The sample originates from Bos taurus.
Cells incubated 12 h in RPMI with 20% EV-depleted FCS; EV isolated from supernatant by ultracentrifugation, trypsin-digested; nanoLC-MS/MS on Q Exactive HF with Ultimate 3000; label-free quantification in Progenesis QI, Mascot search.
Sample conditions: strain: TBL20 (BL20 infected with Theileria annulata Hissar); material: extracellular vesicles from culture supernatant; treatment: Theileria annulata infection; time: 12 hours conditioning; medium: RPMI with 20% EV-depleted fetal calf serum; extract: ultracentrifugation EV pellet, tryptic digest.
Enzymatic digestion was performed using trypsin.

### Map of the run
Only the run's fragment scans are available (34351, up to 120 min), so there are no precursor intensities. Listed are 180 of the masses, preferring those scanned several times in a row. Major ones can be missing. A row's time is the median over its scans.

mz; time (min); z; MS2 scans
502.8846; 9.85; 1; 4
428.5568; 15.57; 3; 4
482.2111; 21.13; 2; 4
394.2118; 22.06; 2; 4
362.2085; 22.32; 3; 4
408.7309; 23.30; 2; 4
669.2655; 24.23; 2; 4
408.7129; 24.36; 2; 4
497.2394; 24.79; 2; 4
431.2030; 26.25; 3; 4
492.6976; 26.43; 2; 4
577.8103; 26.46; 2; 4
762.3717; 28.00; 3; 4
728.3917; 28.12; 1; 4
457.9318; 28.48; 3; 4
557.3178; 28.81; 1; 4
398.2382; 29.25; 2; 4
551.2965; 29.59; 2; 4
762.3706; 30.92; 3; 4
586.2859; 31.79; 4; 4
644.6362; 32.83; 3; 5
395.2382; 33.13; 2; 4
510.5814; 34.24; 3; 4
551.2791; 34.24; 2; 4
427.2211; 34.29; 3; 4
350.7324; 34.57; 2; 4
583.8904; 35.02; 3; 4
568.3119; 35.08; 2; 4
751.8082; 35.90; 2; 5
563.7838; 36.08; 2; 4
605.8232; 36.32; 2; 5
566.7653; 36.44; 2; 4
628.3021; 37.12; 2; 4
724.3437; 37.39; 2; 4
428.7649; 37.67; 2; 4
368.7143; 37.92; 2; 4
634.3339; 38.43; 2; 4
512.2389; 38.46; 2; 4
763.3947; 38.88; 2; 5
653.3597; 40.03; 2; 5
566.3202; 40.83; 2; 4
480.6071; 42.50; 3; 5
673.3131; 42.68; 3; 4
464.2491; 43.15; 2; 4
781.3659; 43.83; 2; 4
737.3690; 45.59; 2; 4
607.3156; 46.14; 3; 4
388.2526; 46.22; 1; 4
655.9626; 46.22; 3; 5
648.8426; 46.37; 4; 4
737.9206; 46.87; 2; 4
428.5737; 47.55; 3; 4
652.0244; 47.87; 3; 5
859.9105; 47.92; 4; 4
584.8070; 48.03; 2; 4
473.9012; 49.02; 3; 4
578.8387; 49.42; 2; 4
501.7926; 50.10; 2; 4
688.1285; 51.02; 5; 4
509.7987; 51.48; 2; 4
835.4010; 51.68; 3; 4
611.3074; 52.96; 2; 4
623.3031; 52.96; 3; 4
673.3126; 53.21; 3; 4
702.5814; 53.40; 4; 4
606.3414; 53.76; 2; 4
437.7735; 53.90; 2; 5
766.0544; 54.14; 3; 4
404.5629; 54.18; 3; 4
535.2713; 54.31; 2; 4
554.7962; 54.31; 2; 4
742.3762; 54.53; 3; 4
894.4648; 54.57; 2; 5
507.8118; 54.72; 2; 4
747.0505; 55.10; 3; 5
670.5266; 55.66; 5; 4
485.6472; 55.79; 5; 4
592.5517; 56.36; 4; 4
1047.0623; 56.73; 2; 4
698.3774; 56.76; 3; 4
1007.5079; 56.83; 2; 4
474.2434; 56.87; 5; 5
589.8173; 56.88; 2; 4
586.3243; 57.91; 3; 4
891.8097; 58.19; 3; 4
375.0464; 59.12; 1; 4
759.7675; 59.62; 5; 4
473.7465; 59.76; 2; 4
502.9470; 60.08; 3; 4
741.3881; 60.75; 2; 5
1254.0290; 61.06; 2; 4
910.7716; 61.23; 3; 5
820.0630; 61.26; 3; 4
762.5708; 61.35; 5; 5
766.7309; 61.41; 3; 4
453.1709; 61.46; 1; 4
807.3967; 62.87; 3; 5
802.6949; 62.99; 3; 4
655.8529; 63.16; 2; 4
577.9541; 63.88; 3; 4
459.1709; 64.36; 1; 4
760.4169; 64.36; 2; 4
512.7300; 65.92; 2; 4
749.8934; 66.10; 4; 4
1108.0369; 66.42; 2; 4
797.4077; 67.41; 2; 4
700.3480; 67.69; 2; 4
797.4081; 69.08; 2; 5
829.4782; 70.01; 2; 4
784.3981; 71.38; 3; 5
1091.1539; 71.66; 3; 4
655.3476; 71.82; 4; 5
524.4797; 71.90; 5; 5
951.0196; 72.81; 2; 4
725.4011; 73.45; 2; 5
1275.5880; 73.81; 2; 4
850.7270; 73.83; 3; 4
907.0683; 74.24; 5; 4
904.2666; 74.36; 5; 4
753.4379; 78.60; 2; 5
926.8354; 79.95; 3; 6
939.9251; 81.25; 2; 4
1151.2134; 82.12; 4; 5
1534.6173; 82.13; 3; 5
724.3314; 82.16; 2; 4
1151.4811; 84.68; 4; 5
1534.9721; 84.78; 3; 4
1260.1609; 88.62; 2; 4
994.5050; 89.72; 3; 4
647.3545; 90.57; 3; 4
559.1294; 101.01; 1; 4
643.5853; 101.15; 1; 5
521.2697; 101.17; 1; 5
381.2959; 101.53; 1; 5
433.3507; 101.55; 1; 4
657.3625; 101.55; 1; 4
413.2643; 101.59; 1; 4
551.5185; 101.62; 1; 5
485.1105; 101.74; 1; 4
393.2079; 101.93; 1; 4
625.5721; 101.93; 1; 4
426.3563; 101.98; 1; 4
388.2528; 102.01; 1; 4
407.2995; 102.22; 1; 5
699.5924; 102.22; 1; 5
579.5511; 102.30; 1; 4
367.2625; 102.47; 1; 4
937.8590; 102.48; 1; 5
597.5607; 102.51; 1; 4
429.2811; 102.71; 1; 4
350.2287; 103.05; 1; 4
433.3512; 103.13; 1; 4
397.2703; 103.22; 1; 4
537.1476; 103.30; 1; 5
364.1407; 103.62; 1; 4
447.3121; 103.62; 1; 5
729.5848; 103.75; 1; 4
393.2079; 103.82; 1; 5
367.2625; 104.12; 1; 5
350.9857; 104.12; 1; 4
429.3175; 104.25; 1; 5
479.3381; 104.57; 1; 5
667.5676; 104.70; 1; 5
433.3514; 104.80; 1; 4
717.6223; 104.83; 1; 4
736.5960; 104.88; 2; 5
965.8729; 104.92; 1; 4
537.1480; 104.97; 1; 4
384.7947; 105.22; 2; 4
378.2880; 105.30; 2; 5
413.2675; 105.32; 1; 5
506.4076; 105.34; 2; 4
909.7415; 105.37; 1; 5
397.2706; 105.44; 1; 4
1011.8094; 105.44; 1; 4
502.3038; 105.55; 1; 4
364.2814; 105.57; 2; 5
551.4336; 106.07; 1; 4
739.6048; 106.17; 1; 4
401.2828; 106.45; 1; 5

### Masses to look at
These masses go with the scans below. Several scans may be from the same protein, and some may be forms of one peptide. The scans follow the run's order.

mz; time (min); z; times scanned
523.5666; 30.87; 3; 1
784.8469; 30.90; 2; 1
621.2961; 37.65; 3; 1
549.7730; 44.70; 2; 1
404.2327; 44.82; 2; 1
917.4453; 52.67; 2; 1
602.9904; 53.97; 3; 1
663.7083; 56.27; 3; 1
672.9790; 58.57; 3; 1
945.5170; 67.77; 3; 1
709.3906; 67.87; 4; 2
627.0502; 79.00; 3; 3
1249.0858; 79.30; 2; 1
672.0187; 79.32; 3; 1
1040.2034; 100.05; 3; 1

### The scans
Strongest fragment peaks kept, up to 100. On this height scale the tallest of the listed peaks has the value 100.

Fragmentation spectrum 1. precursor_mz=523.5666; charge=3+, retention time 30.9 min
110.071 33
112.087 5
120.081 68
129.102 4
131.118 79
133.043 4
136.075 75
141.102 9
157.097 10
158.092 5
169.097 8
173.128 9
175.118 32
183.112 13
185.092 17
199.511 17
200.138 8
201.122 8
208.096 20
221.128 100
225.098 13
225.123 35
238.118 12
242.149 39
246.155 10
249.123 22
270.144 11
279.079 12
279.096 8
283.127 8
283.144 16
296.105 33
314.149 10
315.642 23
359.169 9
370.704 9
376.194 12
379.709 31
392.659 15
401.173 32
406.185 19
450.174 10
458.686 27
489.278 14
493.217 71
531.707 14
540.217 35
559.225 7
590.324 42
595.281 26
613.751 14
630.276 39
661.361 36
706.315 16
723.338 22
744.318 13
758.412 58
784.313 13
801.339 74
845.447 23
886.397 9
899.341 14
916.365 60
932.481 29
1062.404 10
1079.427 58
Labelled peaks: 175.118 = y1 +R, 246.155 = y2 +A, 406.185 = y3 +C[+57.0215], 493.217 = y4 +S, 630.276 = y5 +H, 315.642 = y5(2+), 744.318 = y6 +N, 801.339 = y7 +G, 401.173 = y7(2+), 916.365 = y8 +D, 458.686 = y8(2+), 1079.427 = y9 +Y, 540.217 = y9(2+), 613.751 = y10(2+) +F, 242.149 = b2 +LQ, 158.092 = y1-NH3, 784.313 = y7-NH3, 392.659 = y7-NH3(2+), 899.341 = y8-NH3, 450.174 = y8-NH3(2+), 1062.404 = y9-NH3, 531.707 = y9-NH3(2+), 225.123 = b2-NH3, 221.128 = internal-TF-CO, 225.098 = internal-HS, 249.123 = internal-TF, 279.096 = internal-YD, 110.071 = imm. H, 112.087 = imm. R-NH3, 120.081 = imm. F, 133.043 = imm. C(cam), 136.075 = imm. Y
What it could be:
1. LQTFYDGNHSC[+57.0215]AR [0.99]
Probable co-eluting peptide: LSSPATLNSR (2+, m/z 523.28): 201.122 = b2, 376.194 = y3, 489.278 = y4, 590.324 = y5, 661.361 = y6, 758.412 = y7, 845.447 = y8, 932.481 = y9

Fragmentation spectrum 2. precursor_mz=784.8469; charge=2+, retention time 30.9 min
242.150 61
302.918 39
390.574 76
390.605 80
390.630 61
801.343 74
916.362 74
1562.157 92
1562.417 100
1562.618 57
Same neutral mass as scan 1, at another charge and at about the same time. Recurring here: scan 1's b2, y7 and y8.
Labelled peaks: 801.343 = y7, 916.362 = y8 +D, 242.150 = b2 +LQ
What it could be:
1. LQTFYDGNHSC[+57.0215]AR [0.90]

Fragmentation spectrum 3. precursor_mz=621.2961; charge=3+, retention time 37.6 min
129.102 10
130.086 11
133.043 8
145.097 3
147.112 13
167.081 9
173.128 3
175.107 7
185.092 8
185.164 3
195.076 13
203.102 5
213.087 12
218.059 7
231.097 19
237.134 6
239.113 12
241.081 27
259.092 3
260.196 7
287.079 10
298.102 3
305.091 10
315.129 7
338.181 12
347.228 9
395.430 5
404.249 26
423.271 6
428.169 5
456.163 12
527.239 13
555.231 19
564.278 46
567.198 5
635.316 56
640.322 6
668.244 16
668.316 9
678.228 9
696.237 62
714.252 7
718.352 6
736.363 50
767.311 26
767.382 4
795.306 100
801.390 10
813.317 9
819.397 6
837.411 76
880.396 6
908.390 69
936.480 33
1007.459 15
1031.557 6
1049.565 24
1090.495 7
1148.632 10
Labelled peaks: 147.112 = y1 +K, 260.196 = y2 +L, 347.228 = y3 +S, 404.249 = y4 +G, 564.278 = y5 +C[+57.0215], 635.316 = y6 +A, 736.363 = y7 +T, 837.411 = y8 +T, 936.480 = y9 +V, 1049.565 = y10 +I, 1148.632 = y11 +V, 259.092 = b2 +EE, 714.252 = b6, 813.317 = b7 +V, 129.102 = y1-H2O, 130.086 = y1-NH3, 718.352 = y7-H2O, 819.397 = y8-H2O, 1031.557 = y10-H2O, 241.081 = b2-H2O, 298.102 = b3-H2O, 696.237 = b6-H2O, 795.306 = b7-H2O, 908.390 = b8-H2O, 1007.459 = b9-H2O, 231.097 = a2, 175.107 = internal-TT-CO, 185.092 = internal-TT-H2O, 203.102 = internal-TT, 218.059 = internal-GC[+57.0215], 237.134 = internal-HV, 239.113 = internal-TH, 287.079 = internal-C[+57.0215]GS-H2O, 305.091 = internal-C[+57.0215]GS, 338.181 = internal-THV, 456.163 = internal-GC[+57.0215]TH, 133.043 = imm. C(cam)
What it could be:
1. EEGC[+57.0215]THVIVTTAC[+57.0215]GSLK [0.99]

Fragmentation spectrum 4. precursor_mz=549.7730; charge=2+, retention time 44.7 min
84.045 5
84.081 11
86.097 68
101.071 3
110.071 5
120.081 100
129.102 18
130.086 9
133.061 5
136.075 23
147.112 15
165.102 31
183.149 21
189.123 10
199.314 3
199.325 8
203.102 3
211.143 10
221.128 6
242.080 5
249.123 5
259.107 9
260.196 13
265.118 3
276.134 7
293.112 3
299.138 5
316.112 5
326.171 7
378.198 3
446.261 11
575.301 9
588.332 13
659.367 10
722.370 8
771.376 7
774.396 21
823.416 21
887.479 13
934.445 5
Labelled peaks: 147.112 = y1 +K, 260.196 = y2 +L, 446.261 = y4 +GE, 575.301 = y5 +E, 722.370 = y6 +F, 823.416 = y7 +T, 276.134 = b2 +FQ, 129.102 = y1-H2O, 130.086 = y1-NH3, 259.107 = b2-NH3, 221.128 = internal-TF-CO, 249.123 = internal-TF, 316.112 = internal-EGE, 84.045 = imm. E-H2O, 84.081 = imm. K-NH3, 86.097 = imm. L/I, 101.071 = imm. Q, 120.081 = imm. F
What it could be:
1. FQTFEGELK [0.99]

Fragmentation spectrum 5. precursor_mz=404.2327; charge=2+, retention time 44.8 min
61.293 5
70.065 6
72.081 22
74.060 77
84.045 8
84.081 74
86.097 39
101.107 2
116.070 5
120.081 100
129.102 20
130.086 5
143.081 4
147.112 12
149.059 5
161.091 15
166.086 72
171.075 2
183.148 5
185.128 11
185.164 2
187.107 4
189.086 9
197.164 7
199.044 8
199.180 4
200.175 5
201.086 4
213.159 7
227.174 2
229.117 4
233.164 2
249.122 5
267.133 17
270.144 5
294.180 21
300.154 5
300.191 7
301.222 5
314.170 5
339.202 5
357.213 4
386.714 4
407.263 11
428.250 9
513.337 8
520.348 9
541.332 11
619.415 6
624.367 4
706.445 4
Labelled peaks: 166.086 = y1 +F, 267.133 = y2 +T, 357.213 = b3 +KVE, 428.250 = b4 +A, 541.332 = b5 +L, 249.122 = y2-H2O, 339.202 = b3-H2O, 624.367 = b6-H2O, 101.107 = a1, 200.175 = a2, 513.337 = a5, 185.128 = internal-AL, 201.086 = internal-EA, 229.117 = internal-VE, 300.154 = internal-VEA, 314.170 = internal-EAL, 72.081 = imm. V, 74.060 = imm. T, 84.045 = imm. E-H2O, 84.081 = imm. K-NH3, 86.097 = imm. L/I, 120.081 = imm. F
What it could be:
1. KVEALTF [0.95]

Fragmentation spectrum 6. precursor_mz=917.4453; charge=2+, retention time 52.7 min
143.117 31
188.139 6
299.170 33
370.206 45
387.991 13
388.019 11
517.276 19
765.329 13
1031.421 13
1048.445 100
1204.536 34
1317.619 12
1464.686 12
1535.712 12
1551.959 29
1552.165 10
Labelled peaks: 765.329 = y7, 1048.445 = y10 +PGE, 1204.536 = y12 +GV, 1317.619 = y13 +L, 1464.686 = y14 +F, 1535.712 = y15 +A, 299.170 = b2 +[+57.0215]-LQ, 370.206 = b3 +A, 517.276 = b4 +F, 1031.421 = y10-NH3, 143.117 = a1
What it could be:
1. [+57.0215]-LQAFLGVPGEGQGC[+57.0215]TSR [0.40]

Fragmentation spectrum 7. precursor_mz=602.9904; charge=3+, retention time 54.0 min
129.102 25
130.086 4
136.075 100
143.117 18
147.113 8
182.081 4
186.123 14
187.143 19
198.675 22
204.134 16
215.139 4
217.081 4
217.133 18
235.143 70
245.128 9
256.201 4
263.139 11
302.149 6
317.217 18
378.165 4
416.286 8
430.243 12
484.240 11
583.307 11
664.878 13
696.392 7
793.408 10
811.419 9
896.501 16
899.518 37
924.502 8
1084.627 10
Labelled peaks: 147.113 = y1 +K, 204.134 = y2 +G, 317.217 = y3 +L, 416.286 = y4 +V, 899.518 = y9, 1084.627 = y11 +GK, 664.878 = y13(2+) +PF, 263.139 = b2 +YV, 378.165 = b3 +D, 129.102 = y1-H2O, 130.086 = y1-NH3, 186.123 = y2-H2O, 245.128 = b2-H2O, 793.408 = b15-H2O(2+), 235.143 = a2, 217.081 = internal-DT, 302.149 = internal-PFG, 430.243 = internal-PFGK, 484.240 = internal-PSDAL, 583.307 = internal-PSDALV, 136.075 = imm. Y
What it could be:
1. YVDTPFGKPSDALVLGK [0.99]

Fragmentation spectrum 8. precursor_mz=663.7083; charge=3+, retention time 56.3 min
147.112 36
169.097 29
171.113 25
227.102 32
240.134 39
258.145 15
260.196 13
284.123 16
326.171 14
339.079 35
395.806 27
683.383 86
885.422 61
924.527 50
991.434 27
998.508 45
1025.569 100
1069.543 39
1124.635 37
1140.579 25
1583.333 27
Labelled peaks: 147.112 = y1 +K, 683.383 = y6, 924.527 = y9 +GAL, 1025.569 = y10 +T, 1124.635 = y11 +V, 171.113 = b2 +LG, 227.102 = internal-PE, 240.134 = internal-VTG-H2O, 258.145 = internal-VTG, 284.123 = internal-GPE, 326.171 = internal-PEV
What it could be:
1. LGLGPEVAQVTGALPRPEGK [0.90]

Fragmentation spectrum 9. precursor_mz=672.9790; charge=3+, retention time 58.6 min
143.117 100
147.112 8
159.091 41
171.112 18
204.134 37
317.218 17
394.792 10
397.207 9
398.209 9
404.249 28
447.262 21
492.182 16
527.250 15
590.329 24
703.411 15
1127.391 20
Labelled peaks: 147.112 = y1 +K, 204.134 = y2 +G, 317.218 = y3 +L, 404.249 = y4 +S, 590.329 = y5 +W, 703.411 = y6 +L, 171.112 = b2 +GI, 143.117 = a2, 159.091 = imm. W
What it could be:
1. GIQGDAHFDDEELWSLGK [0.90]

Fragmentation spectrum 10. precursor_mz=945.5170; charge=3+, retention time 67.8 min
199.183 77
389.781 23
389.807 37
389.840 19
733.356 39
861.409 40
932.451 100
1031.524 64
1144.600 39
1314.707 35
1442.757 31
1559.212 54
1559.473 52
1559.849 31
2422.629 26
Labelled peaks: 733.356 = y8, 861.409 = y9 +Q, 932.451 = y10 +A, 1031.524 = y11 +V, 1144.600 = y12 +L, 1314.707 = y14 +GL, 1442.757 = y15 +Q, 1559.849 = b15-H2O
What it could be:
1. LDGHKVLSSLQTIQGLLVAQGGASSQAR [0.90]

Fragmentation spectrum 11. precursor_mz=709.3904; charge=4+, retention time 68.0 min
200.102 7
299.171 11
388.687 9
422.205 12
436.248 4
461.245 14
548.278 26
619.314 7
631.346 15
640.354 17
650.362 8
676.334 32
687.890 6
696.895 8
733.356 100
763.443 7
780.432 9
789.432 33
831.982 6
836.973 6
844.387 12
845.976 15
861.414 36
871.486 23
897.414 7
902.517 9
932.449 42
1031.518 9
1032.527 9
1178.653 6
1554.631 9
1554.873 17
The same neutral mass as scan 10, in a different charge state and at about the same time. Shared peaks include scan 10's y8, y9, y10 and y11.
Labelled peaks: 461.245 = y4, 548.278 = y5 +S, 619.314 = y6 +A, 676.334 = y7 +G, 733.356 = y8 +G, 861.414 = y9 +Q, 932.449 = y10 +A, 1031.518 = y11 +V, 650.362 = b6, 763.443 = b7 +L, 1178.653 = b11, 640.354 = b12(2+) +T, 696.895 = b13(2+) +I, 789.432 = b15(2+) +QG, 845.976 = b16(2+) +L, 902.517 = b17(2+) +L, 844.387 = y9-NH3, 422.205 = y9-H2O(2+), 631.346 = b12-H2O(2+), 687.890 = b13-H2O(2+), 780.432 = b15-H2O(2+), 836.973 = b16-H2O(2+), 200.102 = internal-AQ, 299.171 = internal-IQG, 1032.527 = y11 isotope
What it could be:
1. LDGHKVLSSLQTIQGLLVAQGGASSQAR [0.99]

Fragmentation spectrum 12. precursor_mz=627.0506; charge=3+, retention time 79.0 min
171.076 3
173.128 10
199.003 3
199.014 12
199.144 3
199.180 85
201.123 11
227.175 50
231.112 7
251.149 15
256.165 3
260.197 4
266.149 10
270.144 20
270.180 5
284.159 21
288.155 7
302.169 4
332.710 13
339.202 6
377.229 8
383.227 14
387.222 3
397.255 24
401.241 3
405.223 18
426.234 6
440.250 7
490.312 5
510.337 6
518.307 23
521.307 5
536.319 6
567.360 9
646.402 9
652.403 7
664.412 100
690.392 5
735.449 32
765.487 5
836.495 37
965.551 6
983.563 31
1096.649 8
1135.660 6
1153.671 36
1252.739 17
Labelled peaks: 260.197 = y2 +LK, 397.255 = y3 +H, 510.337 = y4 +L, 567.360 = y5 +G, 664.412 = y6 +P, 332.710 = y6(2+), 735.449 = y7 +A, 836.495 = y8 +T, 983.563 = y9 +F, 1096.649 = y10 +L, 1153.671 = y11 +G, 1252.739 = y12 +V, 227.175 = b2 +LL, 965.551 = y9-H2O, 1135.660 = y11-H2O, 765.487 = b8-H2O, 199.180 = a2, 173.128 = internal-LS-CO, 199.144 = internal-VV, 201.123 = internal-LS, 251.149 = internal-LH, 256.165 = internal-VVG, 270.144 = internal-TAP, 270.180 = internal-VGL, 284.159 = internal-LST-H2O, 288.155 = internal-STV, 302.169 = internal-LST, 339.202 = internal-APGL, 387.222 = internal-STVV, 401.241 = internal-LSTV, 405.223 = internal-PGLH, 518.307 = internal-PGLHL
What it could be:
1. LLLSTVVGLFTAPGLHLK [0.99]

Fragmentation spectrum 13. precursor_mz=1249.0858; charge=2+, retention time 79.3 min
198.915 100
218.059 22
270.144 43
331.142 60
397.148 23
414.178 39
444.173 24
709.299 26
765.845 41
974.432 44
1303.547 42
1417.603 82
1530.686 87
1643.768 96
Labelled peaks: 444.173 = b4, 1303.547 = b11, 1417.603 = b12 +N, 709.299 = b12(2+), 1530.686 = b13 +I, 765.845 = b13(2+), 1643.768 = b14 +I, 218.059 = internal-C[+57.0215]G, 331.142 = internal-IC[+57.0215]G
What it could be:
1. ADQELLMYSHDNIIC[+57.0215]GITSVAF [0.60]

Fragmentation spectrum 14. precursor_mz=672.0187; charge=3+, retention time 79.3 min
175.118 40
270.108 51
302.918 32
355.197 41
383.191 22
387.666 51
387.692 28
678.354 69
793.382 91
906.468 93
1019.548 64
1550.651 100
Labelled peaks: 175.118 = y1 +R, 678.354 = y5, 793.382 = y6 +D, 906.468 = y7 +I, 1019.548 = y8 +I, 270.108 = internal-PGD, 383.191 = internal-PGDI
What it could be:
1. EEIQPGDIIIIDQFIDR [0.90]

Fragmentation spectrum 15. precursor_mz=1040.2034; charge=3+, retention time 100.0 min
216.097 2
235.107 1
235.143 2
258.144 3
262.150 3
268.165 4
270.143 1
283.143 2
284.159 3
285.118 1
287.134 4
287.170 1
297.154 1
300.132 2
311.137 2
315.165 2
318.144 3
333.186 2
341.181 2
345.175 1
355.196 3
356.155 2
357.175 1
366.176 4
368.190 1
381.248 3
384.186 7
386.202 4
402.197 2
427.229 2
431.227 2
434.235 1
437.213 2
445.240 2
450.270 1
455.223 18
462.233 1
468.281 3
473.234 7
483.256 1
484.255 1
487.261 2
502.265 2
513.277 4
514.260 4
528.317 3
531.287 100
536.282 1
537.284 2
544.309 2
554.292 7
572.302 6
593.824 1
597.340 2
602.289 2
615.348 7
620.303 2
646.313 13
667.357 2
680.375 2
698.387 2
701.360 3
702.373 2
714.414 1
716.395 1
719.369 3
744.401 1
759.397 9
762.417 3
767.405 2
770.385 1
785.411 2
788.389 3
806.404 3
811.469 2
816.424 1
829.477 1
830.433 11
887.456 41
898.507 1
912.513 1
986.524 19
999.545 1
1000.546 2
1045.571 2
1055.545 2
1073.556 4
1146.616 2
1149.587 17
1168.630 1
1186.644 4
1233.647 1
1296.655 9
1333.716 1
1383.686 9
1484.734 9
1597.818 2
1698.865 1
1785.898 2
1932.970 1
Labelled peaks: 262.150 = y2 +SR, 333.186 = y3 +A, 434.235 = y4 +T, 531.287 = y5 +P, 646.313 = y6 +D, 759.397 = y7 +L, 830.433 = y8 +A, 887.456 = y9 +G, 986.524 = y10 +V, 1149.587 = y11 +Y, 1296.655 = y12 +F, 1383.686 = y13 +S, 1484.734 = y14 +T, 1597.818 = y15 +L, 1698.865 = y16 +T, 1785.898 = y17 +S, 1932.970 = y18 +F, 258.144 = b3 +SVA, 345.175 = b4 +S, 402.197 = b5 +G, 473.234 = b6 +A, 572.302 = b7 +V, 719.369 = b8 +F, 806.404 = b9 +S, 1073.556 = b12 +PVA, 1186.644 = b13 +L, 1333.716 = b14 +F, 513.277 = y5-H2O, 514.260 = y5-NH3, 384.186 = b5-H2O, 455.223 = b6-H2O, 554.292 = b7-H2O, 701.360 = b8-H2O, 788.389 = b9-H2O, 1055.545 = b12-H2O, 1168.630 = b13-H2O, 445.240 = a6, 544.309 = a7, 1045.571 = a12, 216.097 = internal-ASG, 235.107 = internal-FS, 268.165 = internal-PVA, 270.143 = internal-PTA, 283.143 = internal-FY-CO, 284.159 = internal-SPV, 287.134 = internal-ASGA, 311.137 = internal-FY, 315.165 = internal-VASG, 355.196 = internal-SPVA, 357.175 = internal-GALD, 381.248 = internal-PVAL, 431.227 = internal-VFSP, 528.317 = internal-PVALF, 615.348 = internal-PVALFS
What it could be:
1. SVASGAVFSPVALFSTLTSFYVGALDPTASR [0.99]

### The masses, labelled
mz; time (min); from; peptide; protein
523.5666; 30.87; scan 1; LQTFYDGNHSC[+57.0215]AR; MTAP
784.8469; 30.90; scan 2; LQTFYDGNHSC[+57.0215]AR; MTAP
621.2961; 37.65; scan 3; EEGC[+57.0215]THVIVTTAC[+57.0215]GSLK; MTAP
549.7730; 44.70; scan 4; FQTFEGELK; MMP9
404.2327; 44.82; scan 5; KVEALTF; AGT
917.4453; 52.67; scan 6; [+57.0215]-LQAFLGVPGEGQGC[+57.0215]TSR (only a guess); AGT, if the peptide is right
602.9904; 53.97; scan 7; YVDTPFGKPSDALVLGK; MTAP
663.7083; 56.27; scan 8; LGLGPEVAQVTGALPRPEGK; MMP9
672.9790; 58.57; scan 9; GIQGDAHFDDEELWSLGK; MMP9
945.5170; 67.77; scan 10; LDGHKVLSSLQTIQGLLVAQGGASSQAR; AGT
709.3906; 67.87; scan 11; LDGHKVLSSLQTIQGLLVAQGGASSQAR; AGT
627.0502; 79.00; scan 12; LLLSTVVGLFTAPGLHLK; AGT
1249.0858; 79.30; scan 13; ADQELLMYSHDNIIC[+57.0215]GITSVAF (uncertain); GNB2, if the peptide is right
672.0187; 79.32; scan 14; EEIQPGDIIIIDQFIDR; MTAP
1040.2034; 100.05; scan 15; SVASGAVFSPVALFSTLTSFYVGALDPTASR; AGT

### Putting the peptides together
- Scans 1, 2, 3, 7 and 14: 4 peptides of S-methyl-5'-thioadenosine phosphorylase (MTAP, Q3MHF7). These scans cover residues 33-49, 83-116 and 121-133 of its 283 residues.
- Scans 4, 8 and 9: 3 peptides of Matrix metalloproteinase-9 (MMP9, P52176). These scans cover residues 107-115, 197-214 and 609-628 of its 712 residues.
- Scans 5, 10, 11, 12 and 15: 4 peptides of Angiotensinogen (AGT, P01017). These scans cover residues 117-147, 165-210 and 346-352 of its 476 residues. Scan 6 may belong here too.